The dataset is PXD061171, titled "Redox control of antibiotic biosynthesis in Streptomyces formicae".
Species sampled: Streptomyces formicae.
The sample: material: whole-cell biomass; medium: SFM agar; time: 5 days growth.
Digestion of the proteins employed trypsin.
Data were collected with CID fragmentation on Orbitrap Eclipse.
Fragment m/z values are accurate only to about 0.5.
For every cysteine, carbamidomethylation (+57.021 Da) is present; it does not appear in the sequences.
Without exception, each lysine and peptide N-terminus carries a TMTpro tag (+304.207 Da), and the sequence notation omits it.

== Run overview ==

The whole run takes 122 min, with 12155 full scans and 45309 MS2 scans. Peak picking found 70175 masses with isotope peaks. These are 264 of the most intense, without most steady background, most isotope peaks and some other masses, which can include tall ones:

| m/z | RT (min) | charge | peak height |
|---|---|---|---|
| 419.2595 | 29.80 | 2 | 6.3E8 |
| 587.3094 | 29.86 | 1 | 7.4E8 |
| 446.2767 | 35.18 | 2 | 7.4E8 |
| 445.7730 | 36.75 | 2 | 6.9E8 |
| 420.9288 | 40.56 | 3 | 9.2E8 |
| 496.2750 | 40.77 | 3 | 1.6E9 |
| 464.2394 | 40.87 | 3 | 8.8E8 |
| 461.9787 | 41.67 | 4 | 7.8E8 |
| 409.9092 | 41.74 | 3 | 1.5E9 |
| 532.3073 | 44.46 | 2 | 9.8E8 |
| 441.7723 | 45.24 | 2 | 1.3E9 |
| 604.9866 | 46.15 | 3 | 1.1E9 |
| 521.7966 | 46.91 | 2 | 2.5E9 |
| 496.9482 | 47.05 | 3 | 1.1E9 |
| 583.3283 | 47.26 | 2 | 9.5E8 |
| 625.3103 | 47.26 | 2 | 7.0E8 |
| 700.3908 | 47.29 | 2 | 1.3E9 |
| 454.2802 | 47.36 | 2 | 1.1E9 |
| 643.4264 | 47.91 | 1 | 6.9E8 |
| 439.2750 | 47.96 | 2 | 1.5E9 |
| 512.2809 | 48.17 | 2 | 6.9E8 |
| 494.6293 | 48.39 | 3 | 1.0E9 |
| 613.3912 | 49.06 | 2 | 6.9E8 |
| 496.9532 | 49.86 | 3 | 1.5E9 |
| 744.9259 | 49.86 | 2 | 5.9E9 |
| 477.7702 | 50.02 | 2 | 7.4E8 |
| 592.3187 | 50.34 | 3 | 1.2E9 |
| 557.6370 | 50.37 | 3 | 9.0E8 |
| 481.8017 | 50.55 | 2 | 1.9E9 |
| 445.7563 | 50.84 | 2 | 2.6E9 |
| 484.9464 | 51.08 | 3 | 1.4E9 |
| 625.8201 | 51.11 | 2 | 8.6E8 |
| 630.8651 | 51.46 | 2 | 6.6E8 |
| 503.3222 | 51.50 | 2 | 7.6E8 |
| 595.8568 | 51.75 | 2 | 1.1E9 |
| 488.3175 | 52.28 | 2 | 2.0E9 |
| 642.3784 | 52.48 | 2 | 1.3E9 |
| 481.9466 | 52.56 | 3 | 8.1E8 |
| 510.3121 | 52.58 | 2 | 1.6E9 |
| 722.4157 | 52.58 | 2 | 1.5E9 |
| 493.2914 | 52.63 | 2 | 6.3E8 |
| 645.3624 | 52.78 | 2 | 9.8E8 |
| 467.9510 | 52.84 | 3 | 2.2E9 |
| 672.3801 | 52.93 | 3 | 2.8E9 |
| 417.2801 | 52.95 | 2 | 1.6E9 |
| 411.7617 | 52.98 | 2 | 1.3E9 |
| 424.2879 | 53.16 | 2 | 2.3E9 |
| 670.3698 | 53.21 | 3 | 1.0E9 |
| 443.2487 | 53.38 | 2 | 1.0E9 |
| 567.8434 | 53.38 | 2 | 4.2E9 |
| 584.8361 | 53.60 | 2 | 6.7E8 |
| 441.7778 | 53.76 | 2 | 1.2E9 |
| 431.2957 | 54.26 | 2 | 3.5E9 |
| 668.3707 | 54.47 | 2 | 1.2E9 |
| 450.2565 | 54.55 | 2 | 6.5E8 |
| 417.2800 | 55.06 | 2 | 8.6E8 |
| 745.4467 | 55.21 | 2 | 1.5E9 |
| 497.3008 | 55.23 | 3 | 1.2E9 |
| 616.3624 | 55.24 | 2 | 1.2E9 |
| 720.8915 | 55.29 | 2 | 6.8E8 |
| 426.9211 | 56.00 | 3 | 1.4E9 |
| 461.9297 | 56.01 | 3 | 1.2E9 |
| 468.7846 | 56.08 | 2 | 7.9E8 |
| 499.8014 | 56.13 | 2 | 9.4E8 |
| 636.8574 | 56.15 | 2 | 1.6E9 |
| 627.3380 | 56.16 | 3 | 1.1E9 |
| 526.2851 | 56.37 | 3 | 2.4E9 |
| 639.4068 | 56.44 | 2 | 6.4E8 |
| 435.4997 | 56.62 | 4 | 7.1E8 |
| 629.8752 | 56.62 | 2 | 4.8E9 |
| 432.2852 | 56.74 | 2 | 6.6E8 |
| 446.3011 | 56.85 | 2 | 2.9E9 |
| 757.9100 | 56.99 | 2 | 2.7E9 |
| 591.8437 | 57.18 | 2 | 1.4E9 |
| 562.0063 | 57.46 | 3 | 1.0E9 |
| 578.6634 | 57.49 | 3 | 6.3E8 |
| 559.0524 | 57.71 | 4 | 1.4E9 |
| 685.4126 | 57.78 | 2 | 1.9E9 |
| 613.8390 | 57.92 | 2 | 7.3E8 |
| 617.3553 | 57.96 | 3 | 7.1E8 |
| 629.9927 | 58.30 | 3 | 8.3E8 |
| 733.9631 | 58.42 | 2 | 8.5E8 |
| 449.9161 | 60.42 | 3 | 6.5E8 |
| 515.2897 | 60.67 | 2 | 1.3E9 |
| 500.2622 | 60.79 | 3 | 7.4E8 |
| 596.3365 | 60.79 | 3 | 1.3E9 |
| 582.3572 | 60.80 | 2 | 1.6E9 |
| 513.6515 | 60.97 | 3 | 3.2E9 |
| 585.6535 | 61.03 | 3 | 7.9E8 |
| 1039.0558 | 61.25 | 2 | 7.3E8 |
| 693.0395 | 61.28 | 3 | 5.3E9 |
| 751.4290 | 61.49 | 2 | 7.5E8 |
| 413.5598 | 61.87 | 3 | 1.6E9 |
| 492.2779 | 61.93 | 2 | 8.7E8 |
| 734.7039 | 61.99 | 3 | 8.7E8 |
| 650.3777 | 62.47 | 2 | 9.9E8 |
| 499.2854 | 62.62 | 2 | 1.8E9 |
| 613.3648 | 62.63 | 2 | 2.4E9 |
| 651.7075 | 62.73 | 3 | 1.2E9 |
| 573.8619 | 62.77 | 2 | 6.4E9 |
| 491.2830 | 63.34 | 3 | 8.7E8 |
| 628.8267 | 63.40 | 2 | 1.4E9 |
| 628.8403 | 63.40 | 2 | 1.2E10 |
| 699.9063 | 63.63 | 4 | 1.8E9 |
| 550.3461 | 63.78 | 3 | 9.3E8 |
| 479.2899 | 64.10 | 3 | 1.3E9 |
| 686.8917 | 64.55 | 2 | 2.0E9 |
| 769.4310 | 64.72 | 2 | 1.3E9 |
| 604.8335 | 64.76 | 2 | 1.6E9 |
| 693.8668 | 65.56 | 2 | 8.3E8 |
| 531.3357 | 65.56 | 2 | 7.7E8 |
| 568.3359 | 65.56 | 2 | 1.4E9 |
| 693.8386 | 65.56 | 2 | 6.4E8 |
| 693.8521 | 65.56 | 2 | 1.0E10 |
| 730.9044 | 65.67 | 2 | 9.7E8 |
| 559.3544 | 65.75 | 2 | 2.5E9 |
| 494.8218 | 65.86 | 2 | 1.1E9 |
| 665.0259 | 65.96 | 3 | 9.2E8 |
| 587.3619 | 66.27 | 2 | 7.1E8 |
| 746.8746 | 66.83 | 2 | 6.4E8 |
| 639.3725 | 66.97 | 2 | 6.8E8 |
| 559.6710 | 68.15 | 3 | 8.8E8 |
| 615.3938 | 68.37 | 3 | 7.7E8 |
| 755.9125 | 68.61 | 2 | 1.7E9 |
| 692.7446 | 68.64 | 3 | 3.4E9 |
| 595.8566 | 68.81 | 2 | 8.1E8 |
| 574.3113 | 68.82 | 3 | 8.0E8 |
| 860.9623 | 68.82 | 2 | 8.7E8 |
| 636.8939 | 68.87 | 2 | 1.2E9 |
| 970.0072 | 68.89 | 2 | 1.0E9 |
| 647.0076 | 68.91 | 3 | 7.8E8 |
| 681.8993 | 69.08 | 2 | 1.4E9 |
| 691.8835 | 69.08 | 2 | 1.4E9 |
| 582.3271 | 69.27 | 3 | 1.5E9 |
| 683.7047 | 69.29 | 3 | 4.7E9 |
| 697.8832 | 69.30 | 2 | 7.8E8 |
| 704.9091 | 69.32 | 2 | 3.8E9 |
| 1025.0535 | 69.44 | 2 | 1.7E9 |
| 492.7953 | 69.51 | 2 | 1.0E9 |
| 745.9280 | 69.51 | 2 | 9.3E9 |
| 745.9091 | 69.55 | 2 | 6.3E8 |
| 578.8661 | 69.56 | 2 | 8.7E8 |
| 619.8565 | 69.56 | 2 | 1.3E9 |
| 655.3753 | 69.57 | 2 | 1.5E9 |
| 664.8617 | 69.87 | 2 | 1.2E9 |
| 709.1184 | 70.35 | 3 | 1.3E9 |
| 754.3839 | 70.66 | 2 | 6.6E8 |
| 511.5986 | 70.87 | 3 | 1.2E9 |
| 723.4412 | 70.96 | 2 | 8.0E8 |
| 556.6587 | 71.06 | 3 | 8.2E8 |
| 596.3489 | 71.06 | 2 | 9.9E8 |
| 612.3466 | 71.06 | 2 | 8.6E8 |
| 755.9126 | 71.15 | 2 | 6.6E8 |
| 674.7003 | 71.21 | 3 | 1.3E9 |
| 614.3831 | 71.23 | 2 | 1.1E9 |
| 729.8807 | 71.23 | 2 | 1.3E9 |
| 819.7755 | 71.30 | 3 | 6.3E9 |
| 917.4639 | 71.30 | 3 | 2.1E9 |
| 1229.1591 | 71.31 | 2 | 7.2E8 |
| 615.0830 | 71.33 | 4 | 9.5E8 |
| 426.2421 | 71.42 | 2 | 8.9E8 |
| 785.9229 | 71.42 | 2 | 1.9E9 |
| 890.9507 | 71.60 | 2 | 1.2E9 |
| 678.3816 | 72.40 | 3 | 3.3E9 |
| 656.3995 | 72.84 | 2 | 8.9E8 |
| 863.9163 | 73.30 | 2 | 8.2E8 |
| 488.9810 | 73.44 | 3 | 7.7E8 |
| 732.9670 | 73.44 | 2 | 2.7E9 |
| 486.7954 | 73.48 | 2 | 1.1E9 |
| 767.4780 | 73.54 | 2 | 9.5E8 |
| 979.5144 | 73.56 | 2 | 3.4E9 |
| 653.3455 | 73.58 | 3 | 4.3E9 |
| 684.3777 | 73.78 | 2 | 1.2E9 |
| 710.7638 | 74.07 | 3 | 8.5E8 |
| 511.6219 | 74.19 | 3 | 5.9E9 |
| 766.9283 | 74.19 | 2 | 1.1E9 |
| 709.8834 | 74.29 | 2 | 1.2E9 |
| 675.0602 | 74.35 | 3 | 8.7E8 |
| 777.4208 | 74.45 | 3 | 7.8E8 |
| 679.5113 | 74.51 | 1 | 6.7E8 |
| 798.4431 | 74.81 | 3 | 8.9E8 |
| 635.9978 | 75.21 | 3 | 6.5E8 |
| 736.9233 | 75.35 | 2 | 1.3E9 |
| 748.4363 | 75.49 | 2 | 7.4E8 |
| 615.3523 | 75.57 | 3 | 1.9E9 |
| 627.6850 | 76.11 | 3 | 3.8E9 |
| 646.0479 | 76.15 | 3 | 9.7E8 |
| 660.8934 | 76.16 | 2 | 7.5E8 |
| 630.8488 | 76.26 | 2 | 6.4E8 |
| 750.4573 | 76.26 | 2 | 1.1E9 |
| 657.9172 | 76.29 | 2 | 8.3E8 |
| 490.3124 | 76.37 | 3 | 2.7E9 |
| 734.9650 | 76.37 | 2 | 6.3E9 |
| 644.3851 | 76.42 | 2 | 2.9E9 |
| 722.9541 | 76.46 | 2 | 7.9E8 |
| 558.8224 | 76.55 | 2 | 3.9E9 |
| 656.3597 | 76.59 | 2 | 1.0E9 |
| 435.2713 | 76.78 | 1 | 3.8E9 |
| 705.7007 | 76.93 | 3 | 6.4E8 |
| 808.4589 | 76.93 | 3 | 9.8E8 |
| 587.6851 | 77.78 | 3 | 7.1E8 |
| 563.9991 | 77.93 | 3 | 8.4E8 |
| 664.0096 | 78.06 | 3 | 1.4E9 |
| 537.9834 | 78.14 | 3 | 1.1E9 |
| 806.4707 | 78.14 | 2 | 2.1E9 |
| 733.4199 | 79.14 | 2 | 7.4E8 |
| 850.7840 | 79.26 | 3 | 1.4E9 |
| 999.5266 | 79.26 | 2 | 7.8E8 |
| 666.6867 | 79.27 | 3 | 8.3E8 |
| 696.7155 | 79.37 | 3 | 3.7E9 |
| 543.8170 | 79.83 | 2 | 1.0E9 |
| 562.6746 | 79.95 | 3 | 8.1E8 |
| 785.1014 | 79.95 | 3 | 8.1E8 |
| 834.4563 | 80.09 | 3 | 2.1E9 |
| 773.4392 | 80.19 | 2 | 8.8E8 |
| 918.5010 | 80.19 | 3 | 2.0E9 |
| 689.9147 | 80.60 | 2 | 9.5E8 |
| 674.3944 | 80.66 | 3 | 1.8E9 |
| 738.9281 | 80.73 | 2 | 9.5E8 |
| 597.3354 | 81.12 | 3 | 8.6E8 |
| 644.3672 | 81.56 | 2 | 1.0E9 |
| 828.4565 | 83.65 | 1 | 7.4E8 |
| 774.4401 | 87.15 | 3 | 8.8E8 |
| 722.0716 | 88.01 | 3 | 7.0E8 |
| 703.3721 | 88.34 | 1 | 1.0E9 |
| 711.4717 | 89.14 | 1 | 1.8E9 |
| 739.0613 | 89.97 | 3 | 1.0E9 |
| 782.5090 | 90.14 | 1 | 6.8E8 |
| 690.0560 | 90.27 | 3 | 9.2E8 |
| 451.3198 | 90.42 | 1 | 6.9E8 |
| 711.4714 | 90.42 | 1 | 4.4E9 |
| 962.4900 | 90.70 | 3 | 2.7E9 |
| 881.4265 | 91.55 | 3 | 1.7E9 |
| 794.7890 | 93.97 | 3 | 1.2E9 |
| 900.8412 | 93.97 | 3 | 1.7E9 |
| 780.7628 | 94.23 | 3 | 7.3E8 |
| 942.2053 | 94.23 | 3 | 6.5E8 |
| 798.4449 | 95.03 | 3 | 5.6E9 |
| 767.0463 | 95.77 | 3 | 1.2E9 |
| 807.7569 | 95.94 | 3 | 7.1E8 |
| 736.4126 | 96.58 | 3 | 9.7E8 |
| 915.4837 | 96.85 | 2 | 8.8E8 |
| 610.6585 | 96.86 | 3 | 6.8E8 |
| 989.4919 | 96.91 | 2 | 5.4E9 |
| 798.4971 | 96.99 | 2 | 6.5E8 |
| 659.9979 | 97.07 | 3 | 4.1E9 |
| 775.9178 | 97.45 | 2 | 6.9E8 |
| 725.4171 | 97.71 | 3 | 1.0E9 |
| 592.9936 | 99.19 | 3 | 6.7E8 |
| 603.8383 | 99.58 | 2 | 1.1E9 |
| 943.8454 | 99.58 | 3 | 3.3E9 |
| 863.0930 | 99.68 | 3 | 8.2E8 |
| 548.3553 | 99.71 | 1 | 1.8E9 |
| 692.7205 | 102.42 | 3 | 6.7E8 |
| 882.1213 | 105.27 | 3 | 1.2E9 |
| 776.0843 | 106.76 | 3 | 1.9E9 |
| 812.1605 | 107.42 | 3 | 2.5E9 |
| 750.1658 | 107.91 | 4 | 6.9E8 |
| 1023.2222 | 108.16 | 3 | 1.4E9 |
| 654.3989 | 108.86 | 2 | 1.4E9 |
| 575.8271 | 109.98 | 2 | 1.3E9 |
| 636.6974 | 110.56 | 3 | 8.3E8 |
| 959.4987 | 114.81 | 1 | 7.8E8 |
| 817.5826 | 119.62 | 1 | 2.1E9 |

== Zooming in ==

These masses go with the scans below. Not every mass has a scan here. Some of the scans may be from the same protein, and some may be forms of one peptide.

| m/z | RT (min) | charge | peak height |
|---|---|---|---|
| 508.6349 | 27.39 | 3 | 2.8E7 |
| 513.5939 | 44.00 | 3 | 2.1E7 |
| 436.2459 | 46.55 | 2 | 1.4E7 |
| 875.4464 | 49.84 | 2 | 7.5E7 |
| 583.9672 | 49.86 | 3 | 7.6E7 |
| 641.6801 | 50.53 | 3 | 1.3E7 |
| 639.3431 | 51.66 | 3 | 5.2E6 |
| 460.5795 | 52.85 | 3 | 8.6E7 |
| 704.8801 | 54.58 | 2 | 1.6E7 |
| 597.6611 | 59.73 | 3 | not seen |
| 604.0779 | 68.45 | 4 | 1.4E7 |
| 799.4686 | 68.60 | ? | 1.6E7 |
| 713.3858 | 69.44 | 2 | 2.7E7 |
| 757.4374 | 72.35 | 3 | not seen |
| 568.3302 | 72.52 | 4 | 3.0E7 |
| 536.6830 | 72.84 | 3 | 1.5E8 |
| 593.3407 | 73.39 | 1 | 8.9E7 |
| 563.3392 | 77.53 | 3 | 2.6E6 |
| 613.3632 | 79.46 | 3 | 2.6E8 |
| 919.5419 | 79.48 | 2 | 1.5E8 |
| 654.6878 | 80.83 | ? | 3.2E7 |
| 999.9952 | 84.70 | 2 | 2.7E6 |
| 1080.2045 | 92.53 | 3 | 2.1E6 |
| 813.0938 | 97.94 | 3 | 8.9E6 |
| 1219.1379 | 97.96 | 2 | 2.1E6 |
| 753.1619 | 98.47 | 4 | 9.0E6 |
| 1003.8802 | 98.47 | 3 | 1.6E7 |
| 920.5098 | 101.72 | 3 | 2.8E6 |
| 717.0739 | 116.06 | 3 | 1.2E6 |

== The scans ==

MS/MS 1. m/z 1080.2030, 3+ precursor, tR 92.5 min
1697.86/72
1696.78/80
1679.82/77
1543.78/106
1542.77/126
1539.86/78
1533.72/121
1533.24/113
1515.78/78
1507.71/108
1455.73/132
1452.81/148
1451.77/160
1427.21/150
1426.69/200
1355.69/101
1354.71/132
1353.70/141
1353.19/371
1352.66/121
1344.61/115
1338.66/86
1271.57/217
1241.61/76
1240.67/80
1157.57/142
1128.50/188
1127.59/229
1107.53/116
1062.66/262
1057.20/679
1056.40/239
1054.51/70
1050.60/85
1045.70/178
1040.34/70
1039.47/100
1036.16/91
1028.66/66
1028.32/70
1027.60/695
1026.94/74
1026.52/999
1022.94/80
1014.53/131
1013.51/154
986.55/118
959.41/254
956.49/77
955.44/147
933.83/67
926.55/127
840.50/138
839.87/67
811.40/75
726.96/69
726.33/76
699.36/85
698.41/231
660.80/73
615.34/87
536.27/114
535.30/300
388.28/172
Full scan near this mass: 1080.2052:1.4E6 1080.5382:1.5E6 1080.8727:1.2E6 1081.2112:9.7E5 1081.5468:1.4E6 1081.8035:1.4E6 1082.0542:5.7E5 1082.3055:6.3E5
Top candidate: YFGPDAAPGSALSSASTNLNSDLYFGGVR (99%)
Protein: Penicillin amidase (KY5_7669c, A0A291QME1)
Matched peaks: 388.28 = y4 | 535.30 = y5 | 536.27 = y5 isotope | 615.34 = b2 | 698.41 = y6 | 699.36 = y6 isotope | 811.40 = y7 | 839.87 = b15-H2O²⁺ | 926.55 = y8 | 933.83 = b17-H2O²⁺ | 955.44 = b6 | 956.49 = b6 isotope | 986.55 = y19²⁺ | 1013.51 = y9 | 1026.52 = b7 | 1056.40 = b19²⁺ | 1107.53 = y22²⁺ | 1127.59 = y10 | 1128.50 = y10 isotope | 1240.67 = y11 | 1241.61 = y11 isotope | 1271.57 = b23²⁺ | 1338.66 = b11 | 1352.66 = b24²⁺ | 1354.71 = y12 | 1355.69 = y12 isotope | 1451.77 = b12 | 1452.81 = b12 isotope | 1455.73 = y13 | 1533.24 = b28²⁺ | 1542.77 = y14 | 1543.78 = y14 isotope | 1696.78 = b15 | 1697.86 = b15 isotope

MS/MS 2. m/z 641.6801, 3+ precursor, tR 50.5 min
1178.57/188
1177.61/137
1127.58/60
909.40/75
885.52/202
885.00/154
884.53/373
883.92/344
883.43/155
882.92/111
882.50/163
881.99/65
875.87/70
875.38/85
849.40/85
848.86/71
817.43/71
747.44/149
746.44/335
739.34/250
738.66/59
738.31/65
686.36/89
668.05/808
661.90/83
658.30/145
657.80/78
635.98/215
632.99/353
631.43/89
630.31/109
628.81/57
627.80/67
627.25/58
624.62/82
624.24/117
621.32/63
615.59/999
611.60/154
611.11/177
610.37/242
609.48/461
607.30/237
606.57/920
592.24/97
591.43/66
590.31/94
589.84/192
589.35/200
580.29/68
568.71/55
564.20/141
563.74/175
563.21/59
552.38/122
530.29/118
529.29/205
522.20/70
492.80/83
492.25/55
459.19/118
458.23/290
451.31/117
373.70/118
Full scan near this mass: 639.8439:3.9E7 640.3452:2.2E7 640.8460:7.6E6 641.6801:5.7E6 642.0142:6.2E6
Top candidate: NVIDACAEHGTK (99%)
Protein: Nucleoside-diphosphate-sugar epimerase (KY5_6648, A0A291QJI3)
Matched peaks: 373.70 = y4²⁺ or b4²⁺ | 451.31 = y1 | 552.38 = y2 | 589.35 = y8²⁺ or b8²⁺ | 609.48 = y3 | 610.37 = y3 isotope | 635.98 = p-H2O³⁺ | 658.30 = b9²⁺ | 686.36 = b10²⁺ | 746.44 = y4 or b4 | 817.43 = b5 | 875.38 = y5 | 1177.61 = y8 or b8

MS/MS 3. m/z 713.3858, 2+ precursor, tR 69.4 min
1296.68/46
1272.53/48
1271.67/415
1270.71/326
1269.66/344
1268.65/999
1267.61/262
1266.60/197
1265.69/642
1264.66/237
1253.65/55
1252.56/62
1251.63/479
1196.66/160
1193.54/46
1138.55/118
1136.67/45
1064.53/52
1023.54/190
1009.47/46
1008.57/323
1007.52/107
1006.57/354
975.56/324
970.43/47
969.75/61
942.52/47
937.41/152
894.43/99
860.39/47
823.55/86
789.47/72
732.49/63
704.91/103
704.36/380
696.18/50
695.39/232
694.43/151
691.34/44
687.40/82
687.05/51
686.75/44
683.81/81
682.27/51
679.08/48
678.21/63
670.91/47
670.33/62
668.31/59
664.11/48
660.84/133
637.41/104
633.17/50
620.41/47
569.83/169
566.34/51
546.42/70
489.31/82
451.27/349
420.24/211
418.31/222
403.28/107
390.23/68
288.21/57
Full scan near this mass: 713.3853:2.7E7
Top candidate: GGAFSVAELDR (85%)
Protein: Uncharacterized protein (KY5_1143c, A0A291Q353)
Matched peaks: 403.28 = y3 | 637.41 = b4 | 704.36 = p-H2O²⁺ | 789.47 = y7 | 823.55 = b6 | 894.43 = b7 | 1023.54 = b8 | 1064.53 = y10 | 1136.67 = b9 | 1251.63 = b10 | 1252.56 = b10 isotope

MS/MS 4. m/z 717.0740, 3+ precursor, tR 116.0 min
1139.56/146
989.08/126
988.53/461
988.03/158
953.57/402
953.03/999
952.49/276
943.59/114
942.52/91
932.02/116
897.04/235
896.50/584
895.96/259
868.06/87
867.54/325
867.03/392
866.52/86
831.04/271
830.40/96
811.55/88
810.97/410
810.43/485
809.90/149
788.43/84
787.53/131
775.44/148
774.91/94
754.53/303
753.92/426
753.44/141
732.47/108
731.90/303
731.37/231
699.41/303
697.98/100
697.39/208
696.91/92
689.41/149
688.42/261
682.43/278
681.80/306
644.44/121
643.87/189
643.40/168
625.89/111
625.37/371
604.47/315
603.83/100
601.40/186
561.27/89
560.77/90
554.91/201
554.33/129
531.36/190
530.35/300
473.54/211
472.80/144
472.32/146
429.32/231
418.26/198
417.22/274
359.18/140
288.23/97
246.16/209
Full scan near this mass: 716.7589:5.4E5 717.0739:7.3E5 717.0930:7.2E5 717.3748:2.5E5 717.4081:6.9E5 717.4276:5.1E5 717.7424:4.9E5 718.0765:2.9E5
Top candidate: IPAYELEEIVSELLAR (90%)
Protein: ATP-dependent DNA helicase rep (KY5_3645, A0A291QB10)
Matched peaks: 246.16 = y2 | 359.18 = y3 | 472.32 = y4 | 601.40 = y5 | 625.37 = b8²⁺ | 681.80 = b9²⁺ | 688.42 = y6 | 689.41 = y6 isotope | 731.90 = b10²⁺ | 774.91 = b11²⁺ | 787.53 = y7 | 788.43 = y7 isotope | 866.52 = y15²⁺ | 895.96 = b13²⁺ | 943.59 = b14-H2O²⁺ | 953.03 = b14²⁺ | 988.53 = b15²⁺

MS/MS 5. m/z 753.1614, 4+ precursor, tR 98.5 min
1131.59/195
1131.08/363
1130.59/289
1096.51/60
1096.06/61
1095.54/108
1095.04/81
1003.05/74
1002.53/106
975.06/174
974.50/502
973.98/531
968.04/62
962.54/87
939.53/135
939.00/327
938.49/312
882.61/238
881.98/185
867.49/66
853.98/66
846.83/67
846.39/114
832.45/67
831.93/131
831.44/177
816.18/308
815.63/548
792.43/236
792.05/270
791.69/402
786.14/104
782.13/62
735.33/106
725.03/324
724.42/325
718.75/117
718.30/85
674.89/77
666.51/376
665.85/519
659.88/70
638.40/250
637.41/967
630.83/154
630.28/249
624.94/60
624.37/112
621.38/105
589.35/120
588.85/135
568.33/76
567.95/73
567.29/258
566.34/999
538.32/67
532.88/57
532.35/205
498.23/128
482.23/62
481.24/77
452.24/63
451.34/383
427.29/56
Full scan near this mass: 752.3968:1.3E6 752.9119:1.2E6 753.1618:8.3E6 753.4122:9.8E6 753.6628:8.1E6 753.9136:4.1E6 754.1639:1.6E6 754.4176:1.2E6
Top candidate: VVSDEGALTTAVDEAIAGNAAIADK (99%)
Protein: Aspartyl/glutamyl-tRNA(Asn/Gln) amidotransferase subunit B (gatB, A0A291QGN3)
Matched peaks: 451.34 = y1 | 452.24 = y1 isotope | 532.35 = y8²⁺ | 566.34 = y2 | 567.29 = y2 isotope | 567.95 = y9²⁺ | 624.37 = y10²⁺ | 637.41 = y3 | 638.40 = y3 isotope | 659.88 = y11²⁺ | 724.42 = y12²⁺ or b12²⁺ | 831.44 = y14²⁺ | 846.39 = b14²⁺ | 881.98 = b15²⁺ | 938.49 = b16²⁺ | 962.54 = b7 | 968.04 = y17²⁺ | 973.98 = b17²⁺ | 1002.53 = b18²⁺ | 1095.54 = b20²⁺ | 1131.08 = b21²⁺

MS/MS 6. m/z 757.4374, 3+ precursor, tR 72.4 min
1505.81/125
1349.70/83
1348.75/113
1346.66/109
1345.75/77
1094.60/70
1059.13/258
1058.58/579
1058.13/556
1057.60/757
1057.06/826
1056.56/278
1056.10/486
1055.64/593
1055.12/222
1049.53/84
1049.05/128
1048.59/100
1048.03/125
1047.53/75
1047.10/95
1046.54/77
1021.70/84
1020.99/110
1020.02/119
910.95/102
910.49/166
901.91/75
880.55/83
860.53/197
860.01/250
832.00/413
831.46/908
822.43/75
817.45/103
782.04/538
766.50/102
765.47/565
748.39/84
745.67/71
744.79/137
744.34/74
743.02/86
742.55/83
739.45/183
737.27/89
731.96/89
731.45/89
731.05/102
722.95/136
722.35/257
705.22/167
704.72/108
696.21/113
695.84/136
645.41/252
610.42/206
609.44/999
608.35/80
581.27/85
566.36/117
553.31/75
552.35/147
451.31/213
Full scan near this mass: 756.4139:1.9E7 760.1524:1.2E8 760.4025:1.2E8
Top candidate: FERPLLASATDGVGTK (99%)
Protein: Phosphoribosylformylglycinamidine cyclo-ligase (purM, A0A291QBQ2)
Matched peaks: 451.31 = y1 | 552.35 = y2 | 566.36 = b7²⁺ | 581.27 = b2 | 609.44 = y3 | 610.42 = y3 isotope | 645.41 = b9²⁺ | 695.84 = b10²⁺ | 737.27 = b3 | 744.34 = b11-H2O²⁺ | 748.39 = y5-NH3 | 765.47 = y5 | 766.50 = y5 isotope | 782.04 = b12²⁺ | 817.45 = b4-NH3 | 822.43 = b13-H2O²⁺ | 831.46 = b13²⁺ | 860.01 = b14²⁺ | 880.55 = y6 | 910.95 = b15²⁺ | 1505.81 = b11

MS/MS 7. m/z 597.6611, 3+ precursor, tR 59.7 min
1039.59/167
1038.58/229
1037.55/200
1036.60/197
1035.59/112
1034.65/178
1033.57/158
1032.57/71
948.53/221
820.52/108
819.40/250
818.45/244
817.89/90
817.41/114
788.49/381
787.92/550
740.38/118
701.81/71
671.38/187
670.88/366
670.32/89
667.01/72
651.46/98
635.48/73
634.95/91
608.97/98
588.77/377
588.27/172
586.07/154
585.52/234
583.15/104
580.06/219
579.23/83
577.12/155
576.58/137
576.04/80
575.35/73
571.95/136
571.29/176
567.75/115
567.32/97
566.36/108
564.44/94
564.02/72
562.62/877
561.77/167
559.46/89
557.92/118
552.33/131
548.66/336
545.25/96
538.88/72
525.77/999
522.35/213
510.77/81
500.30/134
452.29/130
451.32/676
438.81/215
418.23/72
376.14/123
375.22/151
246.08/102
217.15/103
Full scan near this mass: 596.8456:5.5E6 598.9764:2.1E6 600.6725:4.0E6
Top candidate: unidentified

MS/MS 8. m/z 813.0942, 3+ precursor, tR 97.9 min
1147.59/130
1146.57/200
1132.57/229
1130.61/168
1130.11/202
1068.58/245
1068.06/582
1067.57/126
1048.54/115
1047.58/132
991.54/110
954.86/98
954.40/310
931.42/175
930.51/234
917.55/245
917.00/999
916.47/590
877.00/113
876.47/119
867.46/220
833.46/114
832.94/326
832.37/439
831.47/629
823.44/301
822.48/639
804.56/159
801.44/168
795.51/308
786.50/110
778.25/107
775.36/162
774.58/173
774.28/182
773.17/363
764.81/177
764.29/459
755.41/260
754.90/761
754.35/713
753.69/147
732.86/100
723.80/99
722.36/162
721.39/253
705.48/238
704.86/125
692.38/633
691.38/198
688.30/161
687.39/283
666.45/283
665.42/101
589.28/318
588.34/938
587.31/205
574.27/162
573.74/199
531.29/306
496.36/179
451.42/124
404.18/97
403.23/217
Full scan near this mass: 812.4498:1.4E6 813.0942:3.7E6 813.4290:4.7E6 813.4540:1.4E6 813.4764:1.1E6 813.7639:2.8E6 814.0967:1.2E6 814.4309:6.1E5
Top candidate: ETWTPGAVFDVVGSVGQVER (99%)
Protein: Phosphoribosylformylglycinamidine cyclo-ligase (purM, A0A291QBQ2)
Matched peaks: 403.23 = y3 | 531.29 = y4 | 588.34 = y5 | 589.28 = y5 isotope | 687.39 = y6 | 688.30 = y6 isotope | 704.86 = b10²⁺ | 721.39 = b3 | 754.35 = b11²⁺ | 822.48 = b4 | 823.44 = b4 isotope | 831.47 = y8 | 916.47 = b15-H2O²⁺ | 930.51 = y9 | 931.42 = y9 isotope | 954.40 = b16²⁺ | 1047.58 = b7 | 1068.06 = b18²⁺ | 1132.57 = b19²⁺ | 1146.57 = b8 | 1147.59 = b8 isotope

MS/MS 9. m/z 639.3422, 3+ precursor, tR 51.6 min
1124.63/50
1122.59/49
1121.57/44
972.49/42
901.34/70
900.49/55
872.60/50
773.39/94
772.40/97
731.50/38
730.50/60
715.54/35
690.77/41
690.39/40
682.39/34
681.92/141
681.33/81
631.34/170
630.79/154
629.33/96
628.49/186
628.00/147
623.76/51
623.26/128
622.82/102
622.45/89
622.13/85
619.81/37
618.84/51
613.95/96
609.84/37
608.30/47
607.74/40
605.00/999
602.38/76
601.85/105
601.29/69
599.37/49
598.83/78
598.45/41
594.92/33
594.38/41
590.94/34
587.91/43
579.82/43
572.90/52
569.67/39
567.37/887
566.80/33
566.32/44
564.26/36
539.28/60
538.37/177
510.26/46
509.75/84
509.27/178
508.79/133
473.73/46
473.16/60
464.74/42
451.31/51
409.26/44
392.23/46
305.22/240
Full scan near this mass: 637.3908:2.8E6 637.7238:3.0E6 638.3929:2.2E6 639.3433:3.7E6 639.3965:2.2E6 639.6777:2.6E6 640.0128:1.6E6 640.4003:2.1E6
Top candidate: SPLQSQAQGSPADVAR (90%)
Protein: Small hydrophilic protein (KY5_2041, A0A291Q5R5)
Matched peaks: 392.23 = b1 | 508.79 = b7²⁺ | 572.90 = b8²⁺ | 602.38 = b3 | 628.49 = y6 | 629.33 = y6 isotope | 715.54 = y7 | 730.50 = b4 | 772.40 = y8 | 900.49 = y9

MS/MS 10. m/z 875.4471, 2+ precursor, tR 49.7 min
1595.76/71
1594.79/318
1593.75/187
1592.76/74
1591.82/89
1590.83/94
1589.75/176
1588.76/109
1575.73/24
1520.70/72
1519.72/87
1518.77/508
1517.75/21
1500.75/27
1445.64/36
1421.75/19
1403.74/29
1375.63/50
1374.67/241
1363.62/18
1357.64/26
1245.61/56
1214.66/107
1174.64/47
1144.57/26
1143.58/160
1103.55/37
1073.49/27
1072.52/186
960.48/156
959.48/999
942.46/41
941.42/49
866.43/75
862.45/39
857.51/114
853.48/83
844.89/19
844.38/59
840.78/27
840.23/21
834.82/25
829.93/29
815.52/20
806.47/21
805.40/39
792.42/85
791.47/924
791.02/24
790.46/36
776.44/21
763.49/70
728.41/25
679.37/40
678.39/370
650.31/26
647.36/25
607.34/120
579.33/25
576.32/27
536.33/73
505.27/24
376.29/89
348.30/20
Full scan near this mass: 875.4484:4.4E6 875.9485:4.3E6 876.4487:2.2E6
Top candidate: ACAALPGGTAAGTDGR (99%)
Protein: Penicillin amidase (KY5_7669c, A0A291QME1)
Matched peaks: 348.30 = a1 | 376.29 = b1 | 505.27 = y5 | 536.33 = b2 | 576.32 = y6 | 579.33 = a3 | 607.34 = b3 | 647.36 = y7 | 650.31 = a4 | 678.39 = b4 | 679.37 = b4 isotope | 763.49 = a5 | 791.47 = b5 | 792.42 = b5 isotope | 805.40 = y9 | 806.47 = y9 isotope | 844.38 = y10-H2O | 862.45 = y10 | 866.43 = p-H2O²⁺ | 941.42 = y11-H2O | 959.48 = y11 | 960.48 = y11 isotope | 1072.52 = y12 | 1073.49 = y12 isotope | 1103.55 = b9 | 1143.58 = y13 | 1144.57 = y13 isotope | 1174.64 = b10 | 1214.66 = y14 | 1245.61 = b11 | 1357.64 = y15-NH3 | 1374.67 = y15 | 1375.63 = y15 isotope | 1403.74 = b13 | 1500.75 = b14-H2O | 1518.77 = b14 | 1519.72 = b14 isotope | 1575.73 = b15

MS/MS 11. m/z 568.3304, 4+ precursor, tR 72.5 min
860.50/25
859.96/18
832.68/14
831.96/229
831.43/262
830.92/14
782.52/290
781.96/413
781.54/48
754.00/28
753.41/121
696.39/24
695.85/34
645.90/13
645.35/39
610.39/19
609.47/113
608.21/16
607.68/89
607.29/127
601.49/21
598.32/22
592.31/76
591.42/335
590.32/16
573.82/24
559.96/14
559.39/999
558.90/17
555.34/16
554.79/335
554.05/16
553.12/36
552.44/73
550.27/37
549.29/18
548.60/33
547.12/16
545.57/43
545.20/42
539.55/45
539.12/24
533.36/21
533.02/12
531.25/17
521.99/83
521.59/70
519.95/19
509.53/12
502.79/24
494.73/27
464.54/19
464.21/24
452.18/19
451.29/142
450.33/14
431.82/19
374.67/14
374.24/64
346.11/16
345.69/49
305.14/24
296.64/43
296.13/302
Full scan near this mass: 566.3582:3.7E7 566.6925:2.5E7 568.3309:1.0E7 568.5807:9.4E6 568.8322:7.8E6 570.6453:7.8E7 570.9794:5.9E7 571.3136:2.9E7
The same neutral mass as scan 6, at another charge and at about the same time. The peaks in common include scan 6's b12²⁺, b13²⁺, y1, y2 and y3.
Top candidate: FERPLLASATDGVGTK (99%)
Protein: Phosphoribosylformylglycinamidine cyclo-ligase (purM, A0A291QBQ2)
Matched peaks: 451.29 = y1 | 452.18 = y1 isotope | 552.44 = y2 | 591.42 = y3-H2O | 592.31 = y3-H2O isotope | 607.29 = y15³⁺ | 609.47 = y3 | 610.39 = y3 isotope | 753.41 = b11²⁺ | 781.96 = b12²⁺ | 831.43 = b13²⁺

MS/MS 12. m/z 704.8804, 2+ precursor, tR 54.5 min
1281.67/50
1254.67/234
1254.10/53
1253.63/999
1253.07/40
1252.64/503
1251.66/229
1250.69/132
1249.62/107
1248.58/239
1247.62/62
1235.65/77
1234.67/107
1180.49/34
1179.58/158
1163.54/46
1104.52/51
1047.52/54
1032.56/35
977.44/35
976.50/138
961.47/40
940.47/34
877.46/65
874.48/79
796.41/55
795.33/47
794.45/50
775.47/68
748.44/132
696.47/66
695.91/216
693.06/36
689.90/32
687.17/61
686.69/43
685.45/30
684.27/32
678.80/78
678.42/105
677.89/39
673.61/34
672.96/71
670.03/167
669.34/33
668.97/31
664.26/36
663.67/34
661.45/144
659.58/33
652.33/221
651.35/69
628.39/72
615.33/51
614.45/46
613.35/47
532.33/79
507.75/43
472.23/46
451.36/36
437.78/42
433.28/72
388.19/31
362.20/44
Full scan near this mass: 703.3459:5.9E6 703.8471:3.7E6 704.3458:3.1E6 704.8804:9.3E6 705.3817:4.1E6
Top candidate: GAVENVSAMAR (99%)
Protein: Penicillin amidase (KY5_7669c, A0A291QME1)
Matched peaks: 362.20 = b1 | 433.28 = b2 | 532.33 = b3 | 661.45 = b4 | 695.91 = p-H2O²⁺ | 748.44 = y7 | 775.47 = b5 | 874.48 = b6 | 877.46 = y8 | 961.47 = b7 | 976.50 = y9 | 977.44 = y9 isotope | 1032.56 = b8 | 1047.52 = y10 | 1163.54 = b9 | 1234.67 = b10 | 1235.65 = b10 isotope

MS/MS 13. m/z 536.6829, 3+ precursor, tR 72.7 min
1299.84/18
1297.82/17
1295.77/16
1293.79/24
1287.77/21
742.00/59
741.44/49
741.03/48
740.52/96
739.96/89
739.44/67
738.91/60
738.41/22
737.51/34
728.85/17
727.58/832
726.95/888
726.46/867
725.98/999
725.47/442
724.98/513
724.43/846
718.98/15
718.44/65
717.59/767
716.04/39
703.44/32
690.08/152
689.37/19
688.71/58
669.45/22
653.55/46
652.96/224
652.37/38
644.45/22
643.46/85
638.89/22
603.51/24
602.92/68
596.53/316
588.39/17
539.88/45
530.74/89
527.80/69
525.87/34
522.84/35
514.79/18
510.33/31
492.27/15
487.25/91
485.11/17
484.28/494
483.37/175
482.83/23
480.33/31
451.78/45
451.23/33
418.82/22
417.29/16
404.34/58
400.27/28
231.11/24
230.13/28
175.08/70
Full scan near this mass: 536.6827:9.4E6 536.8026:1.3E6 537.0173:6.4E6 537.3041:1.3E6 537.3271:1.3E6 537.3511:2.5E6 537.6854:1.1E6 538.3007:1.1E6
Top candidate: VKELILER (99%)
Protein: Aspartyl/glutamyl-tRNA(Asn/Gln) amidotransferase subunit B (gatB, A0A291QGN3)
Matched peaks: 175.08 = y1 | 400.27 = y3-NH3 | 404.34 = b1 | 417.29 = y3 | 418.82 = b2²⁺ | 483.37 = b3²⁺ | 539.88 = b4²⁺ | 596.53 = b5²⁺ | 602.92 = y7²⁺ | 643.46 = y5 | 644.45 = y5 isotope | 652.96 = b6²⁺ | 717.59 = b7²⁺

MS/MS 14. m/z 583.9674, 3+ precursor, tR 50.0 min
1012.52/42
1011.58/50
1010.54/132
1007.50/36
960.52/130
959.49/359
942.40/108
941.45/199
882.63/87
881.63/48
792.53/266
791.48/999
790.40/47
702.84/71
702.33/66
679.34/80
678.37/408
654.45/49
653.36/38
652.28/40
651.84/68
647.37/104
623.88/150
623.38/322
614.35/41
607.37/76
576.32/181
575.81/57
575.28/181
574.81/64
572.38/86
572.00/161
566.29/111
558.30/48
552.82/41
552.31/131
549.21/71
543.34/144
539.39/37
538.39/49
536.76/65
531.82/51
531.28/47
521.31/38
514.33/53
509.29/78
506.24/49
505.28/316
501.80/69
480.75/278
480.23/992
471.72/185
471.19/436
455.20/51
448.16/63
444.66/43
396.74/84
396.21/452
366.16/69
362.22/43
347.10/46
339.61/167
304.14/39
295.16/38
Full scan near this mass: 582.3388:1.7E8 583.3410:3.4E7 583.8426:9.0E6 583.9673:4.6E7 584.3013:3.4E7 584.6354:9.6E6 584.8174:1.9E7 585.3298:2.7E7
The same neutral mass as scan 10, in a different charge state and at about the same time. Shared peaks include scan 10's b3, b4, b5, y5, y6, y7 and y11.
Top candidate: ACAALPGGTAAGTDGR (99%)
Protein: Penicillin amidase (KY5_7669c, A0A291QME1)
Matched peaks: 396.21 = b5²⁺ | 448.16 = y4 | 471.72 = y11-NH3²⁺ or y11-H2O²⁺ | 480.23 = y11²⁺ | 501.80 = b8²⁺ | 505.28 = y5 | 506.24 = y5 isotope | 536.76 = y12²⁺ | 543.34 = b9-H2O²⁺ | 552.31 = b9²⁺ | 558.30 = y6-H2O | 572.38 = y13²⁺ | 576.32 = y6 | 607.37 = b3 | 623.38 = b11²⁺ | 647.37 = y7 | 651.84 = b12²⁺ | 678.37 = b4 | 679.34 = b4 isotope | 791.48 = b5 | 792.53 = b5 isotope | 941.45 = y11-H2O | 942.40 = y11-H2O isotope | 959.49 = y11 | 960.52 = y11 isotope

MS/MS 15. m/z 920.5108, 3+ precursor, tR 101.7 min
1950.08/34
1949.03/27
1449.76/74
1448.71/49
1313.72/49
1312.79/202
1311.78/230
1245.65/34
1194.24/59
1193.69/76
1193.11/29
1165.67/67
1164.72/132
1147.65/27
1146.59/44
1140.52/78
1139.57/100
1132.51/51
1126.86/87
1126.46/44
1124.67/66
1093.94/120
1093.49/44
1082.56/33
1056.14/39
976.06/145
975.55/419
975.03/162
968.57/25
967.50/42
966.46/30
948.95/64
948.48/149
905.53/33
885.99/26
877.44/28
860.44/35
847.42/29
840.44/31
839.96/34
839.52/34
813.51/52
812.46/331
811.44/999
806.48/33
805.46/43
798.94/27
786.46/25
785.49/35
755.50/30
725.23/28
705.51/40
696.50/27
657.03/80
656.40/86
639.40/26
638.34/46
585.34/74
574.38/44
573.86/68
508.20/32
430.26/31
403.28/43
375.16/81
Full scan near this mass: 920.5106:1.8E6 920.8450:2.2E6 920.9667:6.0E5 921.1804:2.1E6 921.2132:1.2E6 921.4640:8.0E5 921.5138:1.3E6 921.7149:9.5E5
Top candidate: STVLTASSLFPLVGDGVPEPIAER (90%)
Protein: Mannosylglycerate hydrolase MGH1-like glycoside hydrolase domain-containing protein (KY5_0712, A0A291Q1W1)
Matched peaks: 375.16 = y3 | 574.38 = b3-H2O | 585.34 = y5 | 656.40 = b10²⁺ | 705.51 = b4 | 811.44 = y7 | 812.46 = y7 isotope | 839.52 = b14²⁺ | 877.44 = b6 | 967.50 = y9 | 975.03 = b17²⁺ | 1082.56 = y10 | 1139.57 = y11 | 1140.52 = y11 isotope | 1146.59 = b9-H2O | 1147.65 = b9-H2O isotope | 1164.72 = b9 | 1165.67 = b9 isotope | 1193.11 = b21²⁺ | 1311.78 = b10 | 1312.79 = b10 isotope | 1448.71 = y14 | 1949.03 = b17 | 1950.08 = b17 isotope

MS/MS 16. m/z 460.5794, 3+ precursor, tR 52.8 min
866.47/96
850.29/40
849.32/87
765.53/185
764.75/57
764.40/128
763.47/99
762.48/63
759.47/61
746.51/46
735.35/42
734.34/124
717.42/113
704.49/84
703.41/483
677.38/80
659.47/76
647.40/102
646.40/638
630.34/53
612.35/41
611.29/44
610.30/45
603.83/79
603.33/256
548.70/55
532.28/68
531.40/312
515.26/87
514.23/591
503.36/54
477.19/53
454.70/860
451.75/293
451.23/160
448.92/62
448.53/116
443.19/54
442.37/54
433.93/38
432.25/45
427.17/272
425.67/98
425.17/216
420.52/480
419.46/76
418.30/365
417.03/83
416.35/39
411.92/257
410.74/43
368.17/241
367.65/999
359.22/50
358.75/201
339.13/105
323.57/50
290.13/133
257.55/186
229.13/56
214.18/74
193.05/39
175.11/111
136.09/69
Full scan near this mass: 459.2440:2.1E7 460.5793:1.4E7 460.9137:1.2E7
Top candidate: LIDGYSHDR (99%)
Protein: Mannosylglycerate hydrolase MGH1-like glycoside hydrolase domain-containing protein (KY5_0712, A0A291Q1W1)
Matched peaks: 136.09 = immonium Y | 175.11 = y1 | 214.18 = y3²⁺ | 257.55 = y4²⁺ | 290.13 = y2 | 339.13 = y5²⁺ | 358.75 = y6-H2O²⁺ | 367.65 = y6²⁺ | 418.30 = b1 | 419.46 = b1 isotope | 425.17 = y7²⁺ | 427.17 = y3 | 433.93 = b5²⁺ | 454.70 = p-H2O³⁺ | 503.36 = a2 | 514.23 = y4 | 515.26 = y4 isotope | 531.40 = b2 | 532.28 = b2 isotope | 603.33 = b8²⁺ | 646.40 = b3 | 647.40 = b3 isotope | 677.38 = y5 | 703.41 = b4 | 704.49 = b4 isotope | 734.34 = y6 | 735.35 = y6 isotope | 849.32 = y7 | 850.29 = y7 isotope | 866.47 = b5

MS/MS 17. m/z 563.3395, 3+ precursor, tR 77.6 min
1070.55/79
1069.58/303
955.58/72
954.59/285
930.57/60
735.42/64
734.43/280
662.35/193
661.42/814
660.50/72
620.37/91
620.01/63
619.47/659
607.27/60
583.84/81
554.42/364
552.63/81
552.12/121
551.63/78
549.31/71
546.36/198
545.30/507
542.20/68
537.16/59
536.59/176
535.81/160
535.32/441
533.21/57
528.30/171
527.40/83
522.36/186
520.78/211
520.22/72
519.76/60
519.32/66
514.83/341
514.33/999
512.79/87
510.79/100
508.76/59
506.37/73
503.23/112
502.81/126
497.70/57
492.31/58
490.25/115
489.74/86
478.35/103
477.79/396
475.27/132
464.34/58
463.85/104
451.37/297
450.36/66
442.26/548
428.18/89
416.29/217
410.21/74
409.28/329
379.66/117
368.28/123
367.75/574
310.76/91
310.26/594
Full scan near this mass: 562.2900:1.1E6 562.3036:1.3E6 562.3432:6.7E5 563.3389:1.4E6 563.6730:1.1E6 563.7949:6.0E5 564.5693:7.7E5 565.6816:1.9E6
Top candidate: AVWPPVDPAK (99%)
Protein: ATP-dependent DNA helicase rep (KY5_3645, A0A291QB10)
Matched peaks: 310.26 = y3²⁺ | 367.75 = y4²⁺ | 428.18 = b5²⁺ | 451.37 = y1 | 475.27 = b2 | 477.79 = b6²⁺ | 514.33 = y7²⁺ | 522.36 = y2 | 535.32 = b7²⁺ | 583.84 = b8²⁺ | 607.27 = y8²⁺ | 619.47 = y3 | 661.42 = b3 | 662.35 = b3 isotope | 734.43 = y4 | 735.42 = y4 isotope | 930.57 = y6 | 954.59 = b6 | 955.58 = b6 isotope | 1069.58 = b7 | 1070.55 = b7 isotope

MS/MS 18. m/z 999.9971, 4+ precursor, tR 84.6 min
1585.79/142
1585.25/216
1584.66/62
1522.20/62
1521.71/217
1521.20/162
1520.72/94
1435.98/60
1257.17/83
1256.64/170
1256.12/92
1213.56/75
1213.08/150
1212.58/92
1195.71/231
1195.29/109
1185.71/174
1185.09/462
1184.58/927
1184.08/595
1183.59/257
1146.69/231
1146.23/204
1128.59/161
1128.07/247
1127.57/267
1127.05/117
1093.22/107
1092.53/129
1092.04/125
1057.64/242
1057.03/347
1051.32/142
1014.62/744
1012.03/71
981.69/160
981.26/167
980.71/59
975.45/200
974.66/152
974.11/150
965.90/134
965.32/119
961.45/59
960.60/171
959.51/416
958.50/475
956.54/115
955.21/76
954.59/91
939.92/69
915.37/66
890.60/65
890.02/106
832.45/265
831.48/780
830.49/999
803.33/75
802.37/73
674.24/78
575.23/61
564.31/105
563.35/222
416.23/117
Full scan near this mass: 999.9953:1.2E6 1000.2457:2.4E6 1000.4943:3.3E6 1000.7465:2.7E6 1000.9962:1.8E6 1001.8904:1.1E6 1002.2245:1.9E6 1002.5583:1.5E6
Top candidate: VTYPASGVAVLDGSREDCALGSDEDAVQPGIFGPSR (90%)
Protein: Penicillin amidase (KY5_7669c, A0A291QME1)
Matched peaks: 416.23 = y4 | 563.35 = y5 | 564.31 = y5 isotope | 830.49 = y8 | 958.50 = y9 | 980.71 = b7 | 1012.03 = b17²⁺ | 1057.64 = y10 | 1127.05 = b19²⁺ | 1184.08 = b20²⁺ | 1212.58 = b21²⁺ | 1256.12 = b22²⁺ | 1520.72 = b27²⁺ | 1584.66 = b28²⁺

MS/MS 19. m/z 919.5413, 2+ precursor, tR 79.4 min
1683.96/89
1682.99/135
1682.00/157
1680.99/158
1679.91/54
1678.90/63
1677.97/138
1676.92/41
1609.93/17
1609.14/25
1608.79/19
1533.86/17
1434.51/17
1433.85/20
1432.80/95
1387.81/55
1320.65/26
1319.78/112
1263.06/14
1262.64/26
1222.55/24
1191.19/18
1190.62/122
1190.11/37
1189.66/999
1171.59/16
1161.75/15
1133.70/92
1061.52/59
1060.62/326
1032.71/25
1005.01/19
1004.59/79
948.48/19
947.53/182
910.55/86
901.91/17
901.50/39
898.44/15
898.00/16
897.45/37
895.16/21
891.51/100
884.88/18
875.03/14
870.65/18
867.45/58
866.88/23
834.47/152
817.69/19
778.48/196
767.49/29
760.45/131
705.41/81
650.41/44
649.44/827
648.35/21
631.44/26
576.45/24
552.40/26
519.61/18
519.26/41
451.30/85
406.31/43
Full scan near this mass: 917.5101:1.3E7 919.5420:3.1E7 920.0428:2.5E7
Top candidate: TLGEELLEPTK (99%)
Protein: Phosphoribosylformylglycinamidine cyclo-ligase (purM, A0A291QBQ2)
Matched peaks: 406.31 = b1 | 451.30 = y1 | 519.26 = b2 | 552.40 = y2 | 576.45 = b3 | 631.44 = y3-H2O | 649.44 = y3 | 650.41 = y3 isotope | 705.41 = b4 | 760.45 = y4-H2O | 778.48 = y4 | 834.47 = b5 | 891.51 = y5 | 910.55 = p-H2O²⁺ | 947.53 = b6 | 948.48 = b6 isotope | 1004.59 = y6 | 1032.71 = a7 | 1060.62 = b7 | 1061.52 = b7 isotope | 1133.70 = y7 | 1189.66 = b8 | 1262.64 = y8 | 1319.78 = y9 | 1320.65 = y9 isotope | 1387.81 = b10 | 1432.80 = y10 | 1433.85 = y10 isotope

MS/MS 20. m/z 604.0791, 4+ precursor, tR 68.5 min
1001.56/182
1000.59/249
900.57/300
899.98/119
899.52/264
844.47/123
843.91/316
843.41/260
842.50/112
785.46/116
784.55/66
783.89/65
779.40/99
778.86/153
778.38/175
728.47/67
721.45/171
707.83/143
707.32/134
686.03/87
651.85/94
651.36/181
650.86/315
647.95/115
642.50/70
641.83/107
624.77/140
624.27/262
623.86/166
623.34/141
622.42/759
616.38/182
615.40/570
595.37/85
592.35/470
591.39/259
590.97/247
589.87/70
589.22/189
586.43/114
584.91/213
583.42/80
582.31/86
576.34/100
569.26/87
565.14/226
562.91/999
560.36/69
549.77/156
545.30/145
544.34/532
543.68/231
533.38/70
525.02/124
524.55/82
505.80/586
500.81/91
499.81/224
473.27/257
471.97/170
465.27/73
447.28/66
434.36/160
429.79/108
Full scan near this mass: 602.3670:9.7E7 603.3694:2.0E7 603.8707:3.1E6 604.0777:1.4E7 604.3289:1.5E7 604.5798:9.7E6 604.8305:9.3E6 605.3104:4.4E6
Top candidate: TTDVHAFSHITGGGLAANLAR (99%)
Protein: Phosphoribosylformylglycinamidine cyclo-ligase (purM, A0A291QBQ2)
Matched peaks: 429.79 = b5²⁺ | 465.27 = b6²⁺ | 473.27 = y4 | 505.80 = b11³⁺ | 544.34 = y5 | 545.30 = y5 isotope | 562.91 = b14³⁺ | 582.31 = b8²⁺ | 615.40 = y6 | 616.38 = y6 isotope | 622.42 = b3 | 623.34 = b3 isotope | 650.86 = b9²⁺ | 707.32 = b10²⁺ | 721.45 = b4 | 728.47 = y7 | 785.46 = y8 | 842.50 = y9 | 843.91 = b14²⁺ | 899.52 = y10 | 899.98 = b15²⁺ | 1000.59 = y11 | 1001.56 = y11 isotope

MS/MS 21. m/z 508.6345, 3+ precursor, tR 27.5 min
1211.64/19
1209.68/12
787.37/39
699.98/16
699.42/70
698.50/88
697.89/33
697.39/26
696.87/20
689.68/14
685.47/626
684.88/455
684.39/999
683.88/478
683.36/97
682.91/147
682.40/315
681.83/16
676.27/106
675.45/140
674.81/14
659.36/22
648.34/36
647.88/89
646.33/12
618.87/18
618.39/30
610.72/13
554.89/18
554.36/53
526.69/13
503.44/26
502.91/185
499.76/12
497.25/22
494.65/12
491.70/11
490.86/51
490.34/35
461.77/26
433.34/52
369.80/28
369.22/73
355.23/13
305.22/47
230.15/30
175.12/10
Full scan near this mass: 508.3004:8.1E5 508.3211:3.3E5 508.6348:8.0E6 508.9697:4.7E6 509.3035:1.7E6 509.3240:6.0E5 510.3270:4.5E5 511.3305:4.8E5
Top candidate: KQGGQQNR (90%)
Protein: Small hydrophilic protein (KY5_2041, A0A291Q5R5)
Matched peaks: 369.22 = b1²⁺ | 433.34 = b2²⁺ | 461.77 = b3²⁺ | 490.34 = b4²⁺ | 502.91 = p-H2O³⁺ | 554.36 = b5²⁺ | 618.39 = b6²⁺ | 659.36 = y6 | 675.45 = b7²⁺ | 787.37 = y7

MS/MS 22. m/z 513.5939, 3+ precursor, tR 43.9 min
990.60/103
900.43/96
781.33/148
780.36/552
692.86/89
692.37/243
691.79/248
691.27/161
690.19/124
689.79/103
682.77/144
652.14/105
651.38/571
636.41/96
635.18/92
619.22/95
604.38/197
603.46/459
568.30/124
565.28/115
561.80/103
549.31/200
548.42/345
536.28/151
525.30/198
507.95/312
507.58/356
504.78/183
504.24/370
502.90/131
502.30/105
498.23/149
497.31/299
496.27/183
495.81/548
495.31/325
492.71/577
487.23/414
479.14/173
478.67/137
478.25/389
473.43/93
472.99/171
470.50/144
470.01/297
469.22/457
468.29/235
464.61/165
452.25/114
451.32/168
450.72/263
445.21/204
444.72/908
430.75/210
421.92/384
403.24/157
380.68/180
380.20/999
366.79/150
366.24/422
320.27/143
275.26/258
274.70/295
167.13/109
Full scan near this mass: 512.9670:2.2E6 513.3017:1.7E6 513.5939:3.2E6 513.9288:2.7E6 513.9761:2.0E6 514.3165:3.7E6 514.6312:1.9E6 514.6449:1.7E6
Top candidate: YGPYDAAGHGAR (80%)
Protein: Mannosylglycerate hydrolase MGH1-like glycoside hydrolase domain-containing protein (KY5_0712, A0A291Q1W1), if the peptide is right
Matched peaks: 320.27 = y7²⁺ | 468.29 = b1 | 497.31 = y5 or a2 | 525.30 = b2 | 536.28 = y11²⁺ | 568.30 = y6 | 682.77 = b11²⁺ | 900.43 = b5

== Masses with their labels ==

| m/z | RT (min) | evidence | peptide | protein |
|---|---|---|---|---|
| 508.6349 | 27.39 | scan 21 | KQGGQQNR | Small hydrophilic protein (A0A291Q5R5) |
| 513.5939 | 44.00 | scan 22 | YGPYDAAGHGAR (uncertain) | Mannosylglycerate hydrolase MGH1-like glycoside hydrolase domain-containing protein (A0A291Q1W1), if the peptide is right |
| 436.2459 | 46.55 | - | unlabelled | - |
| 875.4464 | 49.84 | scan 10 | ACAALPGGTAAGTDGR | Penicillin amidase (A0A291QME1) |
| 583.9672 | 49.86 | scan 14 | ACAALPGGTAAGTDGR | Penicillin amidase (A0A291QME1) |
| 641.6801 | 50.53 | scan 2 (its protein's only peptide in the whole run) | NVIDACAEHGTK | Nucleoside-diphosphate-sugar epimerase (A0A291QJI3) (rests on one peptide) |
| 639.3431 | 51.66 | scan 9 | SPLQSQAQGSPADVAR | Small hydrophilic protein (A0A291Q5R5) |
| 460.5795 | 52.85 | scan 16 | LIDGYSHDR | Mannosylglycerate hydrolase MGH1-like glycoside hydrolase domain-containing protein (A0A291Q1W1) |
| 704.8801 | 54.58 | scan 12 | GAVENVSAMAR | Penicillin amidase (A0A291QME1) |
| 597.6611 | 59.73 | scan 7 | unlabelled | - |
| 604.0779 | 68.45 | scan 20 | TTDVHAFSHITGGGLAANLAR | purM |
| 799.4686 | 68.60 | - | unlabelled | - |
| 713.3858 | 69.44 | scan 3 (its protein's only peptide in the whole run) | GGAFSVAELDR | Uncharacterized protein (A0A291Q353) (rests on one peptide) |
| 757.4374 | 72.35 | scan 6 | FERPLLASATDGVGTK | purM |
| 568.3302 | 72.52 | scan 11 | FERPLLASATDGVGTK | purM |
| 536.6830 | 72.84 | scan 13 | VKELILER | gatB |
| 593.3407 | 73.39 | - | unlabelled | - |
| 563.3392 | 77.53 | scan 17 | AVWPPVDPAK | ATP-dependent DNA helicase rep (A0A291QB10) |
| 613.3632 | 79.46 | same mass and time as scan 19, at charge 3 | TLGEELLEPTK | purM |
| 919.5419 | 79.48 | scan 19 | TLGEELLEPTK | purM |
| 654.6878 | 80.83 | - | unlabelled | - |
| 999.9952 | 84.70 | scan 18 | VTYPASGVAVLDGSREDCALGSDEDAVQPGIFGPSR | Penicillin amidase (A0A291QME1) |
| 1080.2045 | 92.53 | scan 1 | YFGPDAAPGSALSSASTNLNSDLYFGGVR | Penicillin amidase (A0A291QME1) |
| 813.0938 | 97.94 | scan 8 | ETWTPGAVFDVVGSVGQVER | purM |
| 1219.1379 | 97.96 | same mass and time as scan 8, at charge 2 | ETWTPGAVFDVVGSVGQVER | purM |
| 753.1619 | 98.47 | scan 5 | VVSDEGALTTAVDEAIAGNAAIADK | gatB |
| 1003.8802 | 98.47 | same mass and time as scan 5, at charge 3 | VVSDEGALTTAVDEAIAGNAAIADK | gatB |
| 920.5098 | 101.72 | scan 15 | STVLTASSLFPLVGDGVPEPIAER | Mannosylglycerate hydrolase MGH1-like glycoside hydrolase domain-containing protein (A0A291Q1W1) |
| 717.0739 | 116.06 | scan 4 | IPAYELEEIVSELLAR | ATP-dependent DNA helicase rep (A0A291QB10) |

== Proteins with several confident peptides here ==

- Scans 1, 10, 12, 14 and 18: 4 peptides of Penicillin amidase (KY5_7669c, A0A291QME1). These scans cover residues 91-119, 458-493, 539-549 and 580-595 of its 800 residues.
- Scans 4 and 17: 2 peptides of ATP-dependent DNA helicase rep (KY5_3645, A0A291QB10). These scans cover residues 327-342 and 392-401 of its 691 residues.
- Scans 5 and 13: 2 peptides of Aspartyl/glutamyl-tRNA(Asn/Gln) amidotransferase subunit B (gatB, A0A291QGN3). These scans cover residues 438-462 and 491-498 of its 504 residues.
- Scans 6, 8, 11, 19 and 20: 4 peptides of Phosphoribosylformylglycinamidine cyclo-ligase (purM, A0A291QBQ2). These scans cover residues 59-74, 223-233, 245-265 and 278-297 of its 357 residues.
- Scans 9 and 21: 2 peptides of Small hydrophilic protein (KY5_2041, A0A291Q5R5). These scans cover residues 8-15 and 35-50 of its 59 residues.
- Scans 15 and 16: 2 peptides of Mannosylglycerate hydrolase MGH1-like glycoside hydrolase domain-containing protein (KY5_0712, A0A291Q1W1). These scans cover residues 201-209 and 290-313 of its 451 residues. Scan 22 may belong here too.